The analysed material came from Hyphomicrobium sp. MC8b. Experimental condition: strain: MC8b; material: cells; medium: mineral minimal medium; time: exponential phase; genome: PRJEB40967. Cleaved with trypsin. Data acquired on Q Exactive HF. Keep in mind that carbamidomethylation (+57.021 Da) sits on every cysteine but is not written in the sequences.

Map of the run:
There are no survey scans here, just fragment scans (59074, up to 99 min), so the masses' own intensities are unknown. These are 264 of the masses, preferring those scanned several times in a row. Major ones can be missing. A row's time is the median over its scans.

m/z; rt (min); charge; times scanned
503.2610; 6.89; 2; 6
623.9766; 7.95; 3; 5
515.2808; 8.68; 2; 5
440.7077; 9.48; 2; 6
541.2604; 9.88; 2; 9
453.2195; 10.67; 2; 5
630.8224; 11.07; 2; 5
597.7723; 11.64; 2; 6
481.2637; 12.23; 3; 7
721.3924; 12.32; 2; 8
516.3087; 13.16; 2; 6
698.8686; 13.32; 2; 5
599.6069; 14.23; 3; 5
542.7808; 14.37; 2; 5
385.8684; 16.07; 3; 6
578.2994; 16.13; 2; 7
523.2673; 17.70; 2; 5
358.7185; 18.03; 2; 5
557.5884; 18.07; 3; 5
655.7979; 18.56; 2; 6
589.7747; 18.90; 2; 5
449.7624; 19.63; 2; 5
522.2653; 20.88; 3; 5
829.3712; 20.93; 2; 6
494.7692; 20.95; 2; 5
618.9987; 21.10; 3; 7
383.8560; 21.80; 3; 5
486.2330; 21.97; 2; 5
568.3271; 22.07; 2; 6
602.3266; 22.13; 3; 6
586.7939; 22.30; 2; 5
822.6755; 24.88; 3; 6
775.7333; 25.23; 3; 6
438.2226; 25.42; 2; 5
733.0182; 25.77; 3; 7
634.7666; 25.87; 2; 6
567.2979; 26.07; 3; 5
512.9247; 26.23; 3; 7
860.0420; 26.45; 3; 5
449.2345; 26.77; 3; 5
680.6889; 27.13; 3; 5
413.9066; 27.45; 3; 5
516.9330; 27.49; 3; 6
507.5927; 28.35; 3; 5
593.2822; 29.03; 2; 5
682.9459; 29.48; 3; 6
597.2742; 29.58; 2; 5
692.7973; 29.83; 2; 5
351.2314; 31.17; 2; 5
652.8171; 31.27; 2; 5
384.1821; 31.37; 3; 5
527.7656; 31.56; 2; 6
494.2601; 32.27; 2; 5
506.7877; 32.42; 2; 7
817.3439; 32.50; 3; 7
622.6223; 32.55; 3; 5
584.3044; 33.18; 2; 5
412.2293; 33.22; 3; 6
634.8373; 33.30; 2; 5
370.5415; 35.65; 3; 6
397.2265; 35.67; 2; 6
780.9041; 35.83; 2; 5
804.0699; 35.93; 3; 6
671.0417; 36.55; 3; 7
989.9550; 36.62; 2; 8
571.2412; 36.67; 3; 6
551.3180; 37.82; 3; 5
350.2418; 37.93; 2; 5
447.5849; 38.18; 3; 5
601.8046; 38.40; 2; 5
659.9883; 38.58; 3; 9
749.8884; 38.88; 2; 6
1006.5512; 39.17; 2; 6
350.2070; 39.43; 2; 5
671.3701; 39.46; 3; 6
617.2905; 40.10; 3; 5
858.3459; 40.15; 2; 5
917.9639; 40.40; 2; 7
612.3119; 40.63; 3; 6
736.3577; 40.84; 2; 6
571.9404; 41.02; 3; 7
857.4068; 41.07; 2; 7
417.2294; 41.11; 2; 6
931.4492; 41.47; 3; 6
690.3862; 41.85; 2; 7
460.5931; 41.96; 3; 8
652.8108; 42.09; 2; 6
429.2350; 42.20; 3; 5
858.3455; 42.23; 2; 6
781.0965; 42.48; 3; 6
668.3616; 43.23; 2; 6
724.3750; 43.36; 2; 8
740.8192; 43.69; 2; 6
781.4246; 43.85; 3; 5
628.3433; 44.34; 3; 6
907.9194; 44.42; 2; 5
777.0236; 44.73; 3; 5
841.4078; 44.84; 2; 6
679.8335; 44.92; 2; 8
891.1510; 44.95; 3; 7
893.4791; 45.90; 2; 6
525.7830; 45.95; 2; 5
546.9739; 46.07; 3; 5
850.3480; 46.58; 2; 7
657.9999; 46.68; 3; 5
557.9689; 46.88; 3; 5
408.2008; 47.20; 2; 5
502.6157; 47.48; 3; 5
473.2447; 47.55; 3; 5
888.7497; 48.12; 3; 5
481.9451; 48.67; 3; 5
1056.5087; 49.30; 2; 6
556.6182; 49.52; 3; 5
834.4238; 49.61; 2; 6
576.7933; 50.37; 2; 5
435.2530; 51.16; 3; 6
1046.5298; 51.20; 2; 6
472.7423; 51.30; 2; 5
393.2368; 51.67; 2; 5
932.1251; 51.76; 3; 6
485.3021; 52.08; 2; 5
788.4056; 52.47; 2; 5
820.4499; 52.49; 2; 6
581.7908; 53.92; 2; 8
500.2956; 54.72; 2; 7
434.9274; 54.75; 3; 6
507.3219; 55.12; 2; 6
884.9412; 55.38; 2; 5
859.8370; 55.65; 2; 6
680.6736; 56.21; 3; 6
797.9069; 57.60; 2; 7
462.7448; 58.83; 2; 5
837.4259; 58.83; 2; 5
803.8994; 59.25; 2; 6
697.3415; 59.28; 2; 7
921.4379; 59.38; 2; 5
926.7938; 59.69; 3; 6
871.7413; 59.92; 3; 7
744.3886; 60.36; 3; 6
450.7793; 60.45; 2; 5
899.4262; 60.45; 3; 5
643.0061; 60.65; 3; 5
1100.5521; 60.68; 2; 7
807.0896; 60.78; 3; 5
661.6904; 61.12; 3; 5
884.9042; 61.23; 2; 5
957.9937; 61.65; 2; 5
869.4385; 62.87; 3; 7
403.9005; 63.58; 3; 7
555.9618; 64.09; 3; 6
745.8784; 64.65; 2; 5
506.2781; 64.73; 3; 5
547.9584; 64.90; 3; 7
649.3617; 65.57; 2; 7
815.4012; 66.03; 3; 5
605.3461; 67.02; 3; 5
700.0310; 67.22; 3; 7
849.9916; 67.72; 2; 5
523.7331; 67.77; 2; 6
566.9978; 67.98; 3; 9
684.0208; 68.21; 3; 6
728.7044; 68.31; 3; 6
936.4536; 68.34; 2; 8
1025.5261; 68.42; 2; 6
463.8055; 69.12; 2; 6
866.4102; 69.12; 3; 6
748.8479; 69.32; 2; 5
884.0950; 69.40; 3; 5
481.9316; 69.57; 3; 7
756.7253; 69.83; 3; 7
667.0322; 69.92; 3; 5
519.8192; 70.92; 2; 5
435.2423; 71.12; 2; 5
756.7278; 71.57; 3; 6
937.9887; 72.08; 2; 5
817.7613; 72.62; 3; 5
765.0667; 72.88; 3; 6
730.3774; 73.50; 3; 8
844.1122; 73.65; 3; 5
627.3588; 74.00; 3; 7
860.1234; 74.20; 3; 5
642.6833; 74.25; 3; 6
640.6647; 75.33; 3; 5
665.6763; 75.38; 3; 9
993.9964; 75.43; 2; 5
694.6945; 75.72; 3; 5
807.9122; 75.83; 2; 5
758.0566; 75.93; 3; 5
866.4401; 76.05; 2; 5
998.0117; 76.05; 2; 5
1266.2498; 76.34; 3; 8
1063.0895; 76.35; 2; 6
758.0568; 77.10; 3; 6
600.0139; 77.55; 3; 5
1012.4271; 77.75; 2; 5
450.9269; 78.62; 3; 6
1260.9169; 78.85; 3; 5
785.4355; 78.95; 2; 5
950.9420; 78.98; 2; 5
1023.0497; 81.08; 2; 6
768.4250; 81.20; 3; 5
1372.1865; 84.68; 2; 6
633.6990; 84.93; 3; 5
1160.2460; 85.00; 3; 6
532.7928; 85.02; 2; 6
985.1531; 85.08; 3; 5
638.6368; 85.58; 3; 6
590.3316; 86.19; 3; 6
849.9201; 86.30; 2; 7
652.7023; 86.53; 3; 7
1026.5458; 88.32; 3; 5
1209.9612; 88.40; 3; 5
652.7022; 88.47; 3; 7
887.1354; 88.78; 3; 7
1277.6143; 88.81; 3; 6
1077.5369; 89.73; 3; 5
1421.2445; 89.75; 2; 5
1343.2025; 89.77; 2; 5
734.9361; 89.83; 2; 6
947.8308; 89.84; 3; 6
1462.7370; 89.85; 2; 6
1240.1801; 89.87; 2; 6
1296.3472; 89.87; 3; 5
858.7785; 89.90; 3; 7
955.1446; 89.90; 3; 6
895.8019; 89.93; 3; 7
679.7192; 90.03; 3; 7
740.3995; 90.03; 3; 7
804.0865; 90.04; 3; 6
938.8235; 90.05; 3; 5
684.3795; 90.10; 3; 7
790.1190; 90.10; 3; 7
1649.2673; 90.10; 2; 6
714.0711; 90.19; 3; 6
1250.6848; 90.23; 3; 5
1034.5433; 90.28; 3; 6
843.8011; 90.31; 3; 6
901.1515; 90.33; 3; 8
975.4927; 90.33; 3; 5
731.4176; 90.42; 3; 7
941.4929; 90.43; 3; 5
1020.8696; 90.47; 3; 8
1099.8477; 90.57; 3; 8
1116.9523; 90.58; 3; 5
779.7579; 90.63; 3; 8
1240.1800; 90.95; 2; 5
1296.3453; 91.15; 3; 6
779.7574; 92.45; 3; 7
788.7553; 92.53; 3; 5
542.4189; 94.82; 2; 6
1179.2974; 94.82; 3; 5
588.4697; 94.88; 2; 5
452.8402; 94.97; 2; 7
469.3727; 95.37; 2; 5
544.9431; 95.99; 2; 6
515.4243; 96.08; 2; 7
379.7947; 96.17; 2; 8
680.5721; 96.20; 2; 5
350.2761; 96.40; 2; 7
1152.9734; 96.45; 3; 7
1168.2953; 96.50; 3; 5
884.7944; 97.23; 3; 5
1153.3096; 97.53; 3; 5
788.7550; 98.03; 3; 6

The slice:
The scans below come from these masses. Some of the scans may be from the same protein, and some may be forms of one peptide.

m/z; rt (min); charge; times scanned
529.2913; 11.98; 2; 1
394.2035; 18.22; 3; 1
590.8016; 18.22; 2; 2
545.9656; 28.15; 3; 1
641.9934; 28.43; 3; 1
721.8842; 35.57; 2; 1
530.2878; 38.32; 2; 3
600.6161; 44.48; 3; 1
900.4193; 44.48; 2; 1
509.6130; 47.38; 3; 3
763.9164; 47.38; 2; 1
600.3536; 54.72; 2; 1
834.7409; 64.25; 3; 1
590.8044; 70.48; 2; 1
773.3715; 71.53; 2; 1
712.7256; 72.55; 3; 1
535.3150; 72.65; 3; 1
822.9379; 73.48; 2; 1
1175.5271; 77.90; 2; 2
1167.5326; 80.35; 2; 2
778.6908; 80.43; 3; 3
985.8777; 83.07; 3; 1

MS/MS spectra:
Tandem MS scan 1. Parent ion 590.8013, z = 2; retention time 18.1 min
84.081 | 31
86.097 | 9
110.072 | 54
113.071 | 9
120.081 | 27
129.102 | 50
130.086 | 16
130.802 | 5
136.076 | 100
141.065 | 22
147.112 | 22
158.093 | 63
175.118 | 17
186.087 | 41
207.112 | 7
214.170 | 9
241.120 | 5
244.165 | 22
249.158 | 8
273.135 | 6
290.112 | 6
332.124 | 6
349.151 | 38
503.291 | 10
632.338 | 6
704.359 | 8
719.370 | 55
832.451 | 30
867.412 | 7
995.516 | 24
Peptide call: NAYLSEAERK
Confidence: 99%
Alternatives: nothing close
Peak annotations: 84.081 = imm K-NH3, 86.097 = imm L/I, 129.102 = y1-H2O, 130.086 = y1-NH3, 136.076 = imm Y, 147.112 = y1, 158.093 = a2, 186.087 = b2, 332.124 = b3-NH3, 349.151 = b3, 503.291 = y4, 632.338 = y5, 719.370 = y6, 832.451 = y7, 995.516 = y8

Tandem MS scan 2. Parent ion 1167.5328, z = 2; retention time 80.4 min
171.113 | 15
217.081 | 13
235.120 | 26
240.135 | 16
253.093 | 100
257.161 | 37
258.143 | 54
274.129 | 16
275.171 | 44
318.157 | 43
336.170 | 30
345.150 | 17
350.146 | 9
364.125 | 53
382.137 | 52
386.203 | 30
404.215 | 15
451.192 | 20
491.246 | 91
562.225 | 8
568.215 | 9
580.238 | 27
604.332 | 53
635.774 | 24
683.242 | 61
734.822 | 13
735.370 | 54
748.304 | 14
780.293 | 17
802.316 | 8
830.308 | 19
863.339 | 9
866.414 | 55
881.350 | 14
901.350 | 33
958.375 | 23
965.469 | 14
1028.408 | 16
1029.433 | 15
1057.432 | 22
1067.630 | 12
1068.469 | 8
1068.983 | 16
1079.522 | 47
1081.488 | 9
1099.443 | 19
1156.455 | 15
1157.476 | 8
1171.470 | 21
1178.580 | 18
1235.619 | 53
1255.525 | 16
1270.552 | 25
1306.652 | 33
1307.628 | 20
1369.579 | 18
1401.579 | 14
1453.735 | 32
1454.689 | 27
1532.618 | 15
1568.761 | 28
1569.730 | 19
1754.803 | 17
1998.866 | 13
Peptide call: HDEWDFAGVNVIMLSEQTDK
Confidence: 90%
Alternatives: nothing close
Peak annotations: 253.093 = b2, 364.125 = b3-H2O, 382.137 = b3, 491.246 = y4, 568.215 = b4, 635.774 = b11²⁺, 683.242 = b5, 802.316 = a6, 830.308 = b6, 901.350 = b7, 958.375 = b8, 1057.432 = b9, 1171.470 = b10, 1270.552 = b11

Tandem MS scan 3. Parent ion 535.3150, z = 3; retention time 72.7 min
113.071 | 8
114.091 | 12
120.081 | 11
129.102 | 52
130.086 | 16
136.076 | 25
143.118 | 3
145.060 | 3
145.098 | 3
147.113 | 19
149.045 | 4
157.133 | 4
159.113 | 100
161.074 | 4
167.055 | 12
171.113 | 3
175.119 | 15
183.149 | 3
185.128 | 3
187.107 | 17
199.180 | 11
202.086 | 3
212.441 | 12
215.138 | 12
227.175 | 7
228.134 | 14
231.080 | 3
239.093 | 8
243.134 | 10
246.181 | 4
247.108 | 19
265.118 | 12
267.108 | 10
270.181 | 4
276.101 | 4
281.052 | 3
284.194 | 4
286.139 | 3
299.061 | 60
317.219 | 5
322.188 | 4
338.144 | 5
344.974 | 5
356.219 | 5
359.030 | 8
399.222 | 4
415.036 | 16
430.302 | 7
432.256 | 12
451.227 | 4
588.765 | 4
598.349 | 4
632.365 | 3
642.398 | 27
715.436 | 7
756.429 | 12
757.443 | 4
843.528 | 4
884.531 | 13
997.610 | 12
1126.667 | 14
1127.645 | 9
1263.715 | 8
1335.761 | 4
Peptide call: GVLAHEIKNPLSGIR
Confidence: 99%
Alternatives: nothing close
Peak annotations: 129.102 = a2, 175.119 = y1, 270.181 = b3, 284.194 = int. VLA, 322.188 = int. LAH, 338.144 = int. AHE, 432.256 = y4, 451.227 = int. LAHE, 632.365 = y11²⁺, 642.398 = y6, 756.429 = y7, 884.531 = y8, 997.610 = y9, 1126.667 = y10, 1263.715 = y11

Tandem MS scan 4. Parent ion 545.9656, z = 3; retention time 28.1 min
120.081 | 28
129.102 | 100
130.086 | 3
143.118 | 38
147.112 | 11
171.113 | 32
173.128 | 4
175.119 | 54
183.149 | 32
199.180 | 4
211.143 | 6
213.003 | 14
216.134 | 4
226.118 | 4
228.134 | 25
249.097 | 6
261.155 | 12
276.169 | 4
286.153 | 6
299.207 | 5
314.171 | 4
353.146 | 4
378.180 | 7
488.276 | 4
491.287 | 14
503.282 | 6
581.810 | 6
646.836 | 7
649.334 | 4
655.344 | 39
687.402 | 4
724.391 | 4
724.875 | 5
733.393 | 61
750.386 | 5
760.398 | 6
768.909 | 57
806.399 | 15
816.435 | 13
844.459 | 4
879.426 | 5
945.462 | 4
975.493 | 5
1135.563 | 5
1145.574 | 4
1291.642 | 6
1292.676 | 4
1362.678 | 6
Peptide call: unknown

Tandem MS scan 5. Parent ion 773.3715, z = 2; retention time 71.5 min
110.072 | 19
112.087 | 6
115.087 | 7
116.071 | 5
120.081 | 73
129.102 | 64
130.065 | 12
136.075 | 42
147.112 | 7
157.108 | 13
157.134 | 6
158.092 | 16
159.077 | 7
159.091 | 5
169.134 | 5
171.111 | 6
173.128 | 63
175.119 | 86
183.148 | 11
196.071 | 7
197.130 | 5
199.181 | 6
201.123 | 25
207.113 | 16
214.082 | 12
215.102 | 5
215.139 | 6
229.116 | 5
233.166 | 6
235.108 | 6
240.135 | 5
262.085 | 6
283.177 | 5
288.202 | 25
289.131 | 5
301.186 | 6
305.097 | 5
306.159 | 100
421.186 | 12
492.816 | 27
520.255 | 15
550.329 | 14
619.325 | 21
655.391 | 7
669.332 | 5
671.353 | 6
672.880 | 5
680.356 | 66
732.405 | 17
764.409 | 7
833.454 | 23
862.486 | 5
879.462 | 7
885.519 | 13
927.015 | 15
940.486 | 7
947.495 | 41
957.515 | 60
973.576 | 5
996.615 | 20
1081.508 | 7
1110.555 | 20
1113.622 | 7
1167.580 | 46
Peptide call: GSSFGYNTLVVDMR
Confidence: 99%
Alternatives: nothing close
Peak annotations: 112.087 = imm R-NH3, 120.081 = imm F, 136.075 = imm Y, 157.108 = y1-H2O, 158.092 = y1-NH3, 175.119 = y1, 197.130 = int. TL-H2O, 207.113 = int. SF-CO, 214.082 = b3-H2O, 215.102 = int. VD, 215.139 = int. TL, 235.108 = int. SF, 289.131 = y2-NH3, 306.159 = y2, 421.186 = y3, 520.255 = y4, 619.325 = y5, 732.405 = y6, 833.454 = y7, 947.495 = y8, 1110.555 = y9, 1167.580 = y10

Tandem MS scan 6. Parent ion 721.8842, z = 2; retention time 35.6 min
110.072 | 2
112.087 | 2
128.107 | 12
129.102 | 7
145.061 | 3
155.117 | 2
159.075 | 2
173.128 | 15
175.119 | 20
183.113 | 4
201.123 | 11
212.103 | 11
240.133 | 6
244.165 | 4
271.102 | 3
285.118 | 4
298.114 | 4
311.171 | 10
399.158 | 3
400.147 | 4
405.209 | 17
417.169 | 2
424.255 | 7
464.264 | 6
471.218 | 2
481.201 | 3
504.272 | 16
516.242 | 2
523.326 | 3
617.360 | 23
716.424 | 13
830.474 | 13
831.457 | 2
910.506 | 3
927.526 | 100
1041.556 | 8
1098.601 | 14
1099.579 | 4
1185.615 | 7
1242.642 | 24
Peptide call: VTGSGNPNVLVTER
Confidence: 99%
Alternatives: nothing close
Peak annotations: 112.087 = imm R-NH3, 145.061 = int. GS, 159.075 = int. TG, 173.128 = a2, 175.119 = y1, 183.113 = b2-H2O, 201.123 = b2, 212.103 = int. NP, 240.133 = b3-H2O, 311.171 = int. PNV, 405.209 = y3, 424.255 = int. PNVL, 464.264 = y8²⁺, 504.272 = y4, 516.242 = b6, 523.326 = int. PNVLV, 617.360 = y5, 716.424 = y6, 830.474 = y7, 910.506 = y8-NH3, 927.526 = y8, 1041.556 = y9, 1098.601 = y10, 1185.615 = y11, 1242.642 = y12

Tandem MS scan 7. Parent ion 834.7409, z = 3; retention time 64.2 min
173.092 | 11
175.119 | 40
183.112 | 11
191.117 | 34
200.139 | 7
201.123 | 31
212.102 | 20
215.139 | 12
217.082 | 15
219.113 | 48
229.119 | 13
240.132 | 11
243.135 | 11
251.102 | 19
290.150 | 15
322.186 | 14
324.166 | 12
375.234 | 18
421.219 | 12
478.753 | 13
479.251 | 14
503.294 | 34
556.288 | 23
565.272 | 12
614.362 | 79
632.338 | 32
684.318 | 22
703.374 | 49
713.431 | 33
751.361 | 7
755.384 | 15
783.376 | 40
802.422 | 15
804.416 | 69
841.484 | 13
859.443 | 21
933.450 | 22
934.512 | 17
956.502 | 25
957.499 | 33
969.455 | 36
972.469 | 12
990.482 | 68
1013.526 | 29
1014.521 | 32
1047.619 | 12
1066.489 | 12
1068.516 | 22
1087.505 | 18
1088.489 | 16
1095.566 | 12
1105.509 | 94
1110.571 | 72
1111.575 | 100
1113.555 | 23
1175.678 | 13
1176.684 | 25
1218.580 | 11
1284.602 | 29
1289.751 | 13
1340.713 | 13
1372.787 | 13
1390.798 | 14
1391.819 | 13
Peptide call: FAAEGAHVWVTDINGETAEETVR
Confidence: 90%
Alternatives: nothing close
Peak annotations: 175.119 = y1, 191.117 = a2, 219.113 = b2, 290.150 = b3, 375.234 = y3, 755.384 = a8, 783.376 = b8, 969.455 = b9, 1068.516 = b10, 1087.505 = y10-H2O, 1088.489 = y10-NH3, 1105.509 = y10, 1218.580 = y11, 1284.602 = b12

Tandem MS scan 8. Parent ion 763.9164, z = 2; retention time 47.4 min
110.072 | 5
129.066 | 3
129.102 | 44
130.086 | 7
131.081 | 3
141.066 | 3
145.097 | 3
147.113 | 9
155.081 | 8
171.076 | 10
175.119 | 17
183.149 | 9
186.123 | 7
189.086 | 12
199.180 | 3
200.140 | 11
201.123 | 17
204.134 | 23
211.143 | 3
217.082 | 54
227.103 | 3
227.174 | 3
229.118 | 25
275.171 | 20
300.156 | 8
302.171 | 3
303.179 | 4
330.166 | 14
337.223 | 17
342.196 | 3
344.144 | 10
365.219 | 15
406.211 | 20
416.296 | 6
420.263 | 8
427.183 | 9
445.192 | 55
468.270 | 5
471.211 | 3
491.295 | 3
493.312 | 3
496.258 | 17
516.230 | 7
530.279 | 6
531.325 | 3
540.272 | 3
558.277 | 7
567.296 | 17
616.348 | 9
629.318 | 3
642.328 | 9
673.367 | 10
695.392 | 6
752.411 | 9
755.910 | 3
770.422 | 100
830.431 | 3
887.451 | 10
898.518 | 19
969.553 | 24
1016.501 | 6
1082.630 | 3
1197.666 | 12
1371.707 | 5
Peptide call: TDIDIAKPGPIMAGK
Confidence: 99%
Alternatives: nothing close
Peak annotations: 129.066 = int. AG, 129.102 = y1-H2O, 130.086 = y1-NH3, 147.113 = y1, 155.081 = int. PG, 183.149 = int. PI-CO, 186.123 = y2-H2O, 189.086 = a2, 200.140 = int. AK, 201.123 = int. DI-CO, 204.134 = y2, 211.143 = int. PI, 217.082 = b2, 229.118 = int. DI, 275.171 = y3, 300.156 = int. DIA, 302.171 = a3, 330.166 = b3, 344.144 = int. DID, 365.219 = int. PGPI, 406.211 = y4, 427.183 = b4-H2O, 445.192 = b4, 496.258 = b10-NH3²⁺, 530.279 = a5, 558.277 = b5, 567.296 = int. PGPIMA, 616.348 = y6, 629.318 = b6, 673.367 = y7, 770.422 = y8, 898.518 = y9, 969.553 = y10, 1082.630 = y11, 1197.666 = y12

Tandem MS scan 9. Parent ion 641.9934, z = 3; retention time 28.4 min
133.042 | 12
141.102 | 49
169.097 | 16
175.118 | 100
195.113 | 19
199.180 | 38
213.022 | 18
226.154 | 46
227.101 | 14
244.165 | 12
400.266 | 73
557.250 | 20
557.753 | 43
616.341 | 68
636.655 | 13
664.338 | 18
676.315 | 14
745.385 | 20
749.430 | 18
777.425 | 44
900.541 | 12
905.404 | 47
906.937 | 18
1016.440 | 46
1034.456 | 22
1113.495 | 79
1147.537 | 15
Peptide call: IIADHGGIIECESEPKR
Confidence: 99%
Alternatives: nothing close
Peak annotations: 133.042 = imm C(cam), 175.118 = y1, 199.180 = a2, 226.154 = int. PK, 227.101 = int. EP, 400.266 = y3, 616.341 = y5, 664.338 = b7, 745.385 = y6, 749.430 = a8, 777.425 = b8, 905.404 = y7, 1016.440 = y8-H2O, 1034.456 = y8, 1147.537 = y9

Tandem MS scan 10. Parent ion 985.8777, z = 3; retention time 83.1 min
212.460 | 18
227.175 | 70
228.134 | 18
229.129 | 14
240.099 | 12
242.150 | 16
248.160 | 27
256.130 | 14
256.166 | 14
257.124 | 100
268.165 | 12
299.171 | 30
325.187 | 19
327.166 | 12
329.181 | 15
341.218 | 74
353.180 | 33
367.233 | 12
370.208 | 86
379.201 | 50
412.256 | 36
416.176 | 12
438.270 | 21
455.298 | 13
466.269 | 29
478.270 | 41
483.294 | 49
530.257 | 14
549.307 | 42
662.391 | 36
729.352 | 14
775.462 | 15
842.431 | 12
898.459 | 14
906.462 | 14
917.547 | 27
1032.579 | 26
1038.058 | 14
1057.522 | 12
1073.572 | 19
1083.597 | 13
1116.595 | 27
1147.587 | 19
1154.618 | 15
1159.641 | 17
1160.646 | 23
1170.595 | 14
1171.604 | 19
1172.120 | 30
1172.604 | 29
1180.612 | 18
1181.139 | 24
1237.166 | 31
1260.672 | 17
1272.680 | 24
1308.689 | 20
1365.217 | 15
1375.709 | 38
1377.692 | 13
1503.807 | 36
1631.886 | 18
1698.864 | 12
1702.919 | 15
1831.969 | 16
Peptide call: no reliable match

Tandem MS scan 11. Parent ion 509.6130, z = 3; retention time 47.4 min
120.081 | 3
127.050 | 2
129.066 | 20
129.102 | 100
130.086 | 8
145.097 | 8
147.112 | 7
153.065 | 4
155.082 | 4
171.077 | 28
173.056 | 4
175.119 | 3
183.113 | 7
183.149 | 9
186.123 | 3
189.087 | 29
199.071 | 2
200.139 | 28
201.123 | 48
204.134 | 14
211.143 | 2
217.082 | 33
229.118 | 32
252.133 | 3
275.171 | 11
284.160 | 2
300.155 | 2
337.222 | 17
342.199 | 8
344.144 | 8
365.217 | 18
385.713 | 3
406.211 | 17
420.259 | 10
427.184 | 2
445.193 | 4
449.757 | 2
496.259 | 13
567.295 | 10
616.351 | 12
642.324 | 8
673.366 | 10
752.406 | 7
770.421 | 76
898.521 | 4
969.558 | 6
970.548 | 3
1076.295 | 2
Same neutral mass as scan 8, in a different charge state and at about the same time. Shared peaks include scan 8's y2, y3, y4, y6, y7, y8, y9 and y10.
Peptide call: TDIDIAKPGPIMAGK
Confidence: 99%
Alternatives: nothing close
Peak annotations: 129.102 = y1-H2O, 130.086 = y1-NH3, 147.112 = y1, 186.123 = y2-H2O, 189.087 = a2, 199.071 = b2-H2O, 204.134 = y2, 217.082 = b2, 252.133 = int. PGP, 275.171 = y3, 300.155 = int. DIA, 342.199 = int. IDI, 344.144 = int. DID, 365.217 = int. PGPI, 385.713 = y8²⁺, 406.211 = y4, 427.184 = b4-H2O, 445.193 = b4, 449.757 = y9²⁺, 496.259 = b10-NH3²⁺, 567.295 = int. PGPIMA, 616.351 = y6, 673.366 = y7, 770.421 = y8, 898.521 = y9, 969.558 = y10

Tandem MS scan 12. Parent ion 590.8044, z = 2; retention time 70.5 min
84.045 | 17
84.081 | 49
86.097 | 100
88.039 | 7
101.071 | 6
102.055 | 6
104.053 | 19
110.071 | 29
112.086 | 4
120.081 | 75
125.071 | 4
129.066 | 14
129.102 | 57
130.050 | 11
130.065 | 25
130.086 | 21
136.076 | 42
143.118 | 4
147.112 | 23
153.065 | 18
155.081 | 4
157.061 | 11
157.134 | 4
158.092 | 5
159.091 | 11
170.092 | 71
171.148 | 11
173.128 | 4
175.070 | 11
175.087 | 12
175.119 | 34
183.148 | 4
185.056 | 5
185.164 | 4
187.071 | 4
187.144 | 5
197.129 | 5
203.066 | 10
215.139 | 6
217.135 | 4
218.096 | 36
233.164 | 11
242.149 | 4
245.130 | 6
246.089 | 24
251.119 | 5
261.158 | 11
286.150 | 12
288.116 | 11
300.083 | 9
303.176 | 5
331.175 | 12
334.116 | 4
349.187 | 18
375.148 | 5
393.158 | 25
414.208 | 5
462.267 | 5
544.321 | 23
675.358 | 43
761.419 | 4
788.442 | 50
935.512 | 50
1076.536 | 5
Peptide call: NMFLMLQQR
Confidence: 99%
Alternatives: nothing close
Peak annotations: 84.045 = imm Q-NH3, 86.097 = imm L/I, 101.071 = imm Q, 104.053 = imm M, 112.086 = imm R-NH3, 120.081 = imm F, 158.092 = y1-NH3, 175.119 = y1, 217.135 = int. LM-CO, 218.096 = a2, 233.164 = int. FL-CO, 242.149 = int. LQ, 245.130 = int. LM, 246.089 = b2, 261.158 = int. FL, 286.150 = y2-NH3, 303.176 = y2, 375.148 = b3-H2O, 393.158 = b3, 414.208 = y3-NH3, 544.321 = y4, 675.358 = y5, 788.442 = y6, 935.512 = y7

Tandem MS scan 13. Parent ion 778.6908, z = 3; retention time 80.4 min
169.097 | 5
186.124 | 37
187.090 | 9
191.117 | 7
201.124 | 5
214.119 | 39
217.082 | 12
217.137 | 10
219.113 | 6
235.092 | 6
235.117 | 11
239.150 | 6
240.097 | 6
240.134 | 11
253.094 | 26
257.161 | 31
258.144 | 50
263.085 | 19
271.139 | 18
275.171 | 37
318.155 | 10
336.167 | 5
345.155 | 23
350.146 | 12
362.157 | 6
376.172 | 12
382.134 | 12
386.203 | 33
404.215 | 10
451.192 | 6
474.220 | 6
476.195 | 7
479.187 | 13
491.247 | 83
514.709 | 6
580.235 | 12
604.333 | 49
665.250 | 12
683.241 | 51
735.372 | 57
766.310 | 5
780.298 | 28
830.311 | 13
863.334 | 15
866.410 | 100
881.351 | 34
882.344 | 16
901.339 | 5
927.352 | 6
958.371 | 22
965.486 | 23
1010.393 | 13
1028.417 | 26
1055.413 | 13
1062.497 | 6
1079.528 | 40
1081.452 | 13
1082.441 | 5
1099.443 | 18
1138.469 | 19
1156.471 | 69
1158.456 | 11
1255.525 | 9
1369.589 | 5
Same neutral mass as scan 2, in a different charge state and at about the same time. Shared peaks include scan 2's b2, b3, b5, b6, b8 and y4.
Peptide call: HDEWDFAGVNVIMLSEQTDK
Confidence: 65%
Alternatives: nothing close
Peak annotations: 253.094 = b2, 345.155 = y6-H2O²⁺, 382.134 = b3, 474.220 = y4-NH3, 491.247 = y4, 683.241 = b5, 830.311 = b6, 958.371 = b8

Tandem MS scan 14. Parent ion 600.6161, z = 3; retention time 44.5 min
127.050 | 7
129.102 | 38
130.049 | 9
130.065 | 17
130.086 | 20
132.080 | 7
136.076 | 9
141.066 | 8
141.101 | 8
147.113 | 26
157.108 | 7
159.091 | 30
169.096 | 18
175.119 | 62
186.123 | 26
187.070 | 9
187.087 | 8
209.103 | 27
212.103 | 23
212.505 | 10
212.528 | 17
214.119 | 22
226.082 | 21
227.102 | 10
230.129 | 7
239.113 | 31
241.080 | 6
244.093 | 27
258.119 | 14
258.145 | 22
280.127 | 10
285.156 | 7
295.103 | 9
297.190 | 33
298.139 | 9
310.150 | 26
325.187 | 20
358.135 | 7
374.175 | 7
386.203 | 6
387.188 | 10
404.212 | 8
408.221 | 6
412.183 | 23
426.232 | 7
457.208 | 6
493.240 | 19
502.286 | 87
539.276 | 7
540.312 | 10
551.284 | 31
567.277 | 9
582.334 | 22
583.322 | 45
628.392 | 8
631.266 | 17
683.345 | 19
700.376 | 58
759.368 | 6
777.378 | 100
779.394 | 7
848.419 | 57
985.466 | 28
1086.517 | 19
Peptide call: GGENVAWTHAPEFQEK
Confidence: 99%
Alternatives: nothing close
Peak annotations: 129.102 = y1-H2O, 130.086 = y1-NH3, 147.113 = y1, 159.091 = imm W, 226.082 = b3-H2O, 244.093 = b3, 258.145 = y2-H2O, 280.127 = int. APE-H2O, 285.156 = int. NVA, 298.139 = int. APE, 310.150 = int. THA, 358.135 = b4, 386.203 = y3-H2O, 387.188 = y3-NH3, 404.212 = y3, 457.208 = b5, 493.240 = y8²⁺, 551.284 = y4, 759.368 = y6-H2O, 777.378 = y6, 848.419 = y7, 985.466 = y8, 1086.517 = y9

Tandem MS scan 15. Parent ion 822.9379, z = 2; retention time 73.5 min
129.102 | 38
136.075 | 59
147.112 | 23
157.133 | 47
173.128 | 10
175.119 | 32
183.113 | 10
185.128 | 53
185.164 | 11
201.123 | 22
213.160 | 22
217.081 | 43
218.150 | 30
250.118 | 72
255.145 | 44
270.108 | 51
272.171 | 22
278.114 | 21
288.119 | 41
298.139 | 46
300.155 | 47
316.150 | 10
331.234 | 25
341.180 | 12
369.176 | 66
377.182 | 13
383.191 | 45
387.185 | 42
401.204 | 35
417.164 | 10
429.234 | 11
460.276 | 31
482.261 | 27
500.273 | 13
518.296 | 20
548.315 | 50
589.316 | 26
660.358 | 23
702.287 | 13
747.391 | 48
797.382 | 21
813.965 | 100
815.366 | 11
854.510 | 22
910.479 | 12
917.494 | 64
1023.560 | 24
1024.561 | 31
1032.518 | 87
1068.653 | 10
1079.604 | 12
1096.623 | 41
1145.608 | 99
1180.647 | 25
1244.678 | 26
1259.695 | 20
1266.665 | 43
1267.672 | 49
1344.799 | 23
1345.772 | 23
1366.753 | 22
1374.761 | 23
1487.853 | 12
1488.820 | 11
Peptide call: not identified

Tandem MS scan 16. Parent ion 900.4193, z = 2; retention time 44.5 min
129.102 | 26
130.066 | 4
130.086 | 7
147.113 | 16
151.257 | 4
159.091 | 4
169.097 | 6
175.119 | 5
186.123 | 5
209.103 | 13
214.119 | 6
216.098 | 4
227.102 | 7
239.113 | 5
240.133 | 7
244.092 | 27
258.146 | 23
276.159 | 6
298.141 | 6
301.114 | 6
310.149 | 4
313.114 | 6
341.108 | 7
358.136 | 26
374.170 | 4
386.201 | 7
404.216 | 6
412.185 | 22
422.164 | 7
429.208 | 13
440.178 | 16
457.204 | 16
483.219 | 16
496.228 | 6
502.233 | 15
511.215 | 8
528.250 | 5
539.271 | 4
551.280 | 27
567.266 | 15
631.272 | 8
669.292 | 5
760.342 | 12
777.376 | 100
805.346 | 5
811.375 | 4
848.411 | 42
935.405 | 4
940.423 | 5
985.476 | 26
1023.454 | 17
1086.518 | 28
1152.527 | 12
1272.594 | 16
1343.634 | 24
Same neutral mass as scan 14, in a different charge state and at about the same time. Recurring here: scan 14's b5, y1, y3, y4, y6, y7, y8 and y9.
Peptide call: GGENVAWTHAPEFQEK
Confidence: 99%
Alternatives: nothing close
Peak annotations: 129.102 = y1-H2O, 130.086 = y1-NH3, 147.113 = y1, 159.091 = imm W, 169.097 = int. AP, 186.123 = int. NV-CO, 209.103 = int. HA, 214.119 = int. NV, 216.098 = a3, 227.102 = int. PE, 239.113 = int. TH, 244.092 = b3, 258.146 = y2-H2O, 276.159 = y2, 298.141 = int. APE, 301.114 = int. GEN, 310.149 = int. THA, 341.108 = b4-NH3, 358.136 = b4, 374.170 = int. PEF, 386.201 = y3-H2O, 404.216 = y3, 429.208 = a5, 440.178 = b5-NH3, 457.204 = b5, 496.228 = int. AWTH, 511.215 = b6-NH3, 528.250 = b6, 551.280 = y4, 631.272 = int. PEFQE, 760.342 = y6-NH3, 777.376 = y6, 848.411 = y7, 935.405 = b9-NH3, 985.476 = y8, 1023.454 = b10, 1086.518 = y9, 1272.594 = y10, 1343.634 = y11

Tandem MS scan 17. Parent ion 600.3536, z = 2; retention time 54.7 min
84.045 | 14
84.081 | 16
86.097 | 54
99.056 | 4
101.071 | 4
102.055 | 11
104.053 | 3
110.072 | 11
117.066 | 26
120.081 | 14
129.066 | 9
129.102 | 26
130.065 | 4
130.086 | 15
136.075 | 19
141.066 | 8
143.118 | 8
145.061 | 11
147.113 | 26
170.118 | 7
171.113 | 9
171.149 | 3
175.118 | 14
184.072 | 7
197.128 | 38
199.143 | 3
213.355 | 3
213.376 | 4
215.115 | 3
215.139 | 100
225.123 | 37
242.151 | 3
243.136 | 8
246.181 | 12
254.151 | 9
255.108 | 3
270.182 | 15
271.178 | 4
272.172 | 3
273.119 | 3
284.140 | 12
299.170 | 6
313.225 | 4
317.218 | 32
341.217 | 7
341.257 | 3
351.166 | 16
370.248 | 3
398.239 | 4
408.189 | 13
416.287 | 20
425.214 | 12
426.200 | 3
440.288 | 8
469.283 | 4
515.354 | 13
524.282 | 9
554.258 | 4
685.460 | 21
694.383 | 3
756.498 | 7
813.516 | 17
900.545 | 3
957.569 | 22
Peptide call: ELGSGAGLVVAVK
Confidence: 99%
Alternatives: nothing close
Peak annotations: 84.045 = imm E-H2O, 84.081 = imm K-NH3, 86.097 = imm L/I, 101.071 = int. GA-CO, 102.055 = a1, 117.066 = int. GS-CO, 129.066 = int. GA, 129.102 = y1-H2O, 130.086 = y1-NH3, 143.118 = int. LG-CO, 145.061 = int. GS, 147.113 = y1, 171.113 = int. LG, 171.149 = int. VV-CO, 199.143 = int. VV, 215.139 = a2, 225.123 = b2-H2O, 242.151 = int. AGL, 243.136 = b2, 246.181 = y2, 270.182 = int. GLV, 273.119 = int. GSGA, 299.170 = int. GAGL, 317.218 = y3, 341.217 = int. AGLV, 416.287 = y4, 426.200 = b5-H2O, 515.354 = y5, 554.258 = b7-H2O, 685.460 = y7, 756.498 = y8, 813.516 = y9, 900.545 = y10, 957.569 = y11

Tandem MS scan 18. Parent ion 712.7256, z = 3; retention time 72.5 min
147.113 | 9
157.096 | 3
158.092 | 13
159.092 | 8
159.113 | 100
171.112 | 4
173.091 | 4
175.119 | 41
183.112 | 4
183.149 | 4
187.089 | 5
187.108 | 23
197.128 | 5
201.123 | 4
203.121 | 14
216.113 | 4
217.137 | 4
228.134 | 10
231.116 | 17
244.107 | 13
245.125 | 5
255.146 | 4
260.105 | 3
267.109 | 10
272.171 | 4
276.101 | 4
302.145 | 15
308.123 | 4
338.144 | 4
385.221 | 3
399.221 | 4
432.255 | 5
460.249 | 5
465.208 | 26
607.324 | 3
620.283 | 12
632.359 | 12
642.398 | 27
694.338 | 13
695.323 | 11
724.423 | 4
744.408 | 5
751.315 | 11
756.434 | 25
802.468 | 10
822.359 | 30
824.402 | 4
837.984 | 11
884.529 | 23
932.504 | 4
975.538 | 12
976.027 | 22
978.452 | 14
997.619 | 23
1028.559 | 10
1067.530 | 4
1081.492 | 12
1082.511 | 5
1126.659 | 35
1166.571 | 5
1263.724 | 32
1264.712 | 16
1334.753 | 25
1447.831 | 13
Against scan 3, the neutral mass is about 532.23 Da heavier. Shared peaks include that scan's y4, y6, y7, y8, y9, y10, y11 and y11²⁺.
Peptide call: SVSGMAGVLAHEIKNPLSGIR
Confidence: 99%
Alternatives: nothing close
Peak annotations: 157.096 = int. GV, 158.092 = y1-NH3, 159.113 = a2, 171.112 = int. GI, 175.119 = y1, 183.112 = int. LS-H2O, 187.108 = b2, 201.123 = int. LS, 228.134 = int. AGV, 260.105 = int. GMA, 267.109 = int. HE, 276.101 = int. SGM, 338.144 = int. AHE, 432.255 = y4, 632.359 = y11²⁺, 642.398 = y6, 724.423 = y13²⁺, 756.434 = y7, 802.468 = y15²⁺, 837.984 = y16²⁺, 884.529 = y8, 975.538 = y19²⁺, 997.619 = y9, 1126.659 = y10, 1263.724 = y11, 1334.753 = y12, 1447.831 = y13

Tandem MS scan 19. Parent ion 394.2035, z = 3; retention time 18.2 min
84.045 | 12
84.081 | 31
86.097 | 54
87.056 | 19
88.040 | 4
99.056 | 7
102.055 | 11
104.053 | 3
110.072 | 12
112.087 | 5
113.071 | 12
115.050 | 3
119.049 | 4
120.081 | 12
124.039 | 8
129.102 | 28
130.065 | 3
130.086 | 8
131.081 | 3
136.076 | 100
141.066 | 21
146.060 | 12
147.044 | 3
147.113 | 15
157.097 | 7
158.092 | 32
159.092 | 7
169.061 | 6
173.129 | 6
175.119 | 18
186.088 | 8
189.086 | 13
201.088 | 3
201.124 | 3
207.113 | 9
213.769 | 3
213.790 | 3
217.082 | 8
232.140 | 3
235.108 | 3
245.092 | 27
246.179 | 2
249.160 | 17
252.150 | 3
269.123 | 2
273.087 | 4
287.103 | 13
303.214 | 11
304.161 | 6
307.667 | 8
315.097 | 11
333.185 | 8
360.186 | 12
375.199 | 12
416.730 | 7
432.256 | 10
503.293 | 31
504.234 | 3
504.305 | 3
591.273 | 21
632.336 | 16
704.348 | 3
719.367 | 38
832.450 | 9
Same neutral mass as scan 1, in a different charge state and at about the same time. Shared peaks include scan 1's b2, y1, y4, y5, y6 and y7.
Peptide call: NAYLSEAERK
Confidence: 99%
Alternatives: nothing close
Peak annotations: 84.045 = imm E-H2O, 84.081 = imm K-NH3, 86.097 = imm L/I, 87.056 = a1, 102.055 = imm E, 112.087 = imm R-NH3, 129.102 = y1-H2O, 130.086 = y1-NH3, 136.076 = imm Y, 147.113 = y1, 158.092 = a2, 169.061 = b2-NH3, 173.129 = int. LS-CO, 186.088 = b2, 189.086 = int. SE-CO, 201.088 = int. EA, 201.124 = int. LS, 207.113 = int. AY-CO, 217.082 = int. SE, 235.108 = int. AY, 252.150 = y4²⁺, 303.214 = y2, 307.667 = y5-H2O²⁺, 360.186 = y6²⁺, 416.730 = y7²⁺, 432.256 = y3, 503.293 = y4, 632.336 = y5, 719.367 = y6, 832.450 = y7

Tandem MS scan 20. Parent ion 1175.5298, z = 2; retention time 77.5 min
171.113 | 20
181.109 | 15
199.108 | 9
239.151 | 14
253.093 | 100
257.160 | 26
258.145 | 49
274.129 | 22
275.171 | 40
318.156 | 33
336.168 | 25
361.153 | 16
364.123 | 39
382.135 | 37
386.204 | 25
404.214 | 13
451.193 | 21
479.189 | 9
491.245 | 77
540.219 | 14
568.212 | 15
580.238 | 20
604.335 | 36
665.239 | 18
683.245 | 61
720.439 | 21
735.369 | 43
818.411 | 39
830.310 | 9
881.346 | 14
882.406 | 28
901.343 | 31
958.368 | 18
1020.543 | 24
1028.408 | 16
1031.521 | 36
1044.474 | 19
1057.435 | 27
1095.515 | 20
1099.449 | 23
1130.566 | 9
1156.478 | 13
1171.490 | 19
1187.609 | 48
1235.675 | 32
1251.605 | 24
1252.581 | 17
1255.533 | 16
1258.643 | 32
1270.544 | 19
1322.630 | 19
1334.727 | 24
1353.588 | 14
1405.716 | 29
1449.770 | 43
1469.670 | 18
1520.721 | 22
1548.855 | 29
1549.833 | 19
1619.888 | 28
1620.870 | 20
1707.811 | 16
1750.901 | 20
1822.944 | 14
Compared with scan 2, this peptide measures about 15.99 Da heavier. Recurring here: scan 2's b5, b6, b7, b8, b9, b10, b11 and y4.
Peptide call: HDEWDFAGVNVIM(ox)LSEQTDK
Confidence: 90%
Alternatives: nothing close
Peak annotations: 253.093 = b2, 364.123 = b3-H2O, 382.135 = b3, 491.245 = y4, 540.219 = a4, 568.212 = b4, 665.239 = b5-H2O, 683.245 = b5, 830.310 = b6, 901.343 = b7, 958.368 = b8, 1057.435 = b9, 1171.490 = b10, 1270.544 = b11

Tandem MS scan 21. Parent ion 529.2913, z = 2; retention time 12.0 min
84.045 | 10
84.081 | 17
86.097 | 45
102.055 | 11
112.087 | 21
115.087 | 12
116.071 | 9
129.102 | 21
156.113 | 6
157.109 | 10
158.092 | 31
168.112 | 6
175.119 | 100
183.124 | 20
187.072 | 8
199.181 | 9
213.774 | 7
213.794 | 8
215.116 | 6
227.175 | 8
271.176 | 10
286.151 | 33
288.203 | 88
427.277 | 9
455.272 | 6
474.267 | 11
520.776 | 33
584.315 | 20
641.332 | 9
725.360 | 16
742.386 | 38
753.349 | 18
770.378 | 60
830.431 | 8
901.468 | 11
Peptide call: RAQVEGELR
Confidence: 99%
Alternatives: nothing close
Peak annotations: 84.045 = imm E-H2O, 86.097 = imm L/I, 102.055 = imm E, 112.087 = imm R-NH3, 157.109 = y1-H2O, 158.092 = y1-NH3, 175.119 = y1, 187.072 = int. EG, 271.176 = y2-NH3, 288.203 = y2, 427.277 = a4, 455.272 = b4, 474.267 = y4, 520.776 = parent-NH3²⁺, 584.315 = b5, 641.332 = b6, 742.386 = a7, 753.349 = b7-NH3, 770.378 = b7, 830.431 = y7, 901.468 = y8

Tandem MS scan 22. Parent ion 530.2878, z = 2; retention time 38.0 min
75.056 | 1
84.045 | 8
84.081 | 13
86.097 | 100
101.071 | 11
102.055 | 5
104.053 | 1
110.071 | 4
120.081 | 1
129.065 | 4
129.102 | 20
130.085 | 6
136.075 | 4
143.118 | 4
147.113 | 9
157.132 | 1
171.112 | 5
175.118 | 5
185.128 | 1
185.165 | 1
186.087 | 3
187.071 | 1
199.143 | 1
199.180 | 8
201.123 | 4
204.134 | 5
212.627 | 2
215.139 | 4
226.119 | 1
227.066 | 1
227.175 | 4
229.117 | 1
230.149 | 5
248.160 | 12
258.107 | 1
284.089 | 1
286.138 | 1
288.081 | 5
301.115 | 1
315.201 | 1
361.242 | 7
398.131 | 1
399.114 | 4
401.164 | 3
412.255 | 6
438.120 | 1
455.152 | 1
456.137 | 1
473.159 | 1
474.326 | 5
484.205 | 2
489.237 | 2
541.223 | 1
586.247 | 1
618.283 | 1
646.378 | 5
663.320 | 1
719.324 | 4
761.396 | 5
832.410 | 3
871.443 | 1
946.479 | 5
Peptide call: IGQDGDLLTK
Confidence: 99%
Alternatives: nothing close
Peak annotations: 84.045 = imm Q-NH3, 84.081 = imm K-NH3, 86.097 = imm L/I, 101.071 = imm Q, 129.102 = y1-H2O, 130.085 = y1-NH3, 143.118 = a2, 147.113 = y1, 171.112 = b2, 186.087 = int. GQ, 199.180 = int. LL-CO, 201.123 = int. DL-CO, 215.139 = int. LT, 227.175 = int. LL, 229.117 = int. DL, 230.149 = y2-H2O, 248.160 = y2, 286.138 = int. GDL, 288.081 = int. DGD, 301.115 = int. GQD, 361.242 = y3, 401.164 = int. DGDL, 474.326 = y4, 586.247 = b6, 646.378 = y6, 761.396 = y7, 871.443 = y8-H2O, 946.479 = y9

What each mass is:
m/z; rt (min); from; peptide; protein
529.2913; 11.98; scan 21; RAQVEGELR; HdeA/HdeB family protein (A0A1I7NVA5)
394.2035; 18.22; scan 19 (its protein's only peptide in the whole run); NAYLSEAERK; panC (rests on one peptide)
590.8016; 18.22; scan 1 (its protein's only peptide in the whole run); NAYLSEAERK; panC (rests on one peptide)
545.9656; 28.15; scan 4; not assigned; -
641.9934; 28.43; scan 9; IIADHGGIIECESEPKR; histidine kinase (A0A1I7NWE8)
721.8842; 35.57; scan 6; VTGSGNPNVLVTER; kdsA
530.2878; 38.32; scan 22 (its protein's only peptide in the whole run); IGQDGDLLTK; Magnesium transport protein CorA (A0A1I7N3X2) (rests on one peptide)
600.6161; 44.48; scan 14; GGENVAWTHAPEFQEK; HdeA/HdeB family protein (A0A1I7NVA5)
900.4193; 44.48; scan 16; GGENVAWTHAPEFQEK; HdeA/HdeB family protein (A0A1I7NVA5)
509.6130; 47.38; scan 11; TDIDIAKPGPIMAGK; -
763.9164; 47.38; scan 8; TDIDIAKPGPIMAGK; -
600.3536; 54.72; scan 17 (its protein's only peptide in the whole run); ELGSGAGLVVAVK; Putative ABC transport system ATP-binding protein (A0A1I7NQP1) (rests on one peptide)
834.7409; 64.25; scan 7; FAAEGAHVWVTDINGETAEETVR; -
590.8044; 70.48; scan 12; NMFLMLQQR; histidine kinase (A0A1I7NWE8)
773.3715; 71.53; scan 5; GSSFGYNTLVVDMR; kdsA
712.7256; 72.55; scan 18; SVSGMAGVLAHEIKNPLSGIR; histidine kinase (A0A1I7NWE8)
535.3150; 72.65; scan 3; GVLAHEIKNPLSGIR; histidine kinase (A0A1I7NWE8)
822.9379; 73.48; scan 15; not assigned; -
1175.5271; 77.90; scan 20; HDEWDFAGVNVIM(ox)LSEQTDK; -
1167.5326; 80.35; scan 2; HDEWDFAGVNVIMLSEQTDK; -
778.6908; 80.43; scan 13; HDEWDFAGVNVIMLSEQTDK (uncertain); -
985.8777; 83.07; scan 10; not assigned; -

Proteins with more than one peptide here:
- Scans 3, 9, 12 and 18: 4 peptides of histidine kinase (SAMN04488557_4018, A0A1I7NWE8, Hyphomicrobium facile). These scans cover residues 123-131, 149-169 and 349-365 of its 388 residues.
- Scans 5 and 6: 2 peptides of 2-dehydro-3-deoxyphosphooctonate aldolase (kdsA, A0A1I7NWA8, Hyphomicrobium facile). These scans cover residues 162-189 of its 288 residues.
- Scans 14, 16 and 21: 2 peptides of HdeA/HdeB family protein (SAMN04488557_3749, A0A1I7NVA5, Hyphomicrobium facile). These scans cover residues 92-107 and 113-121 of its 123 residues.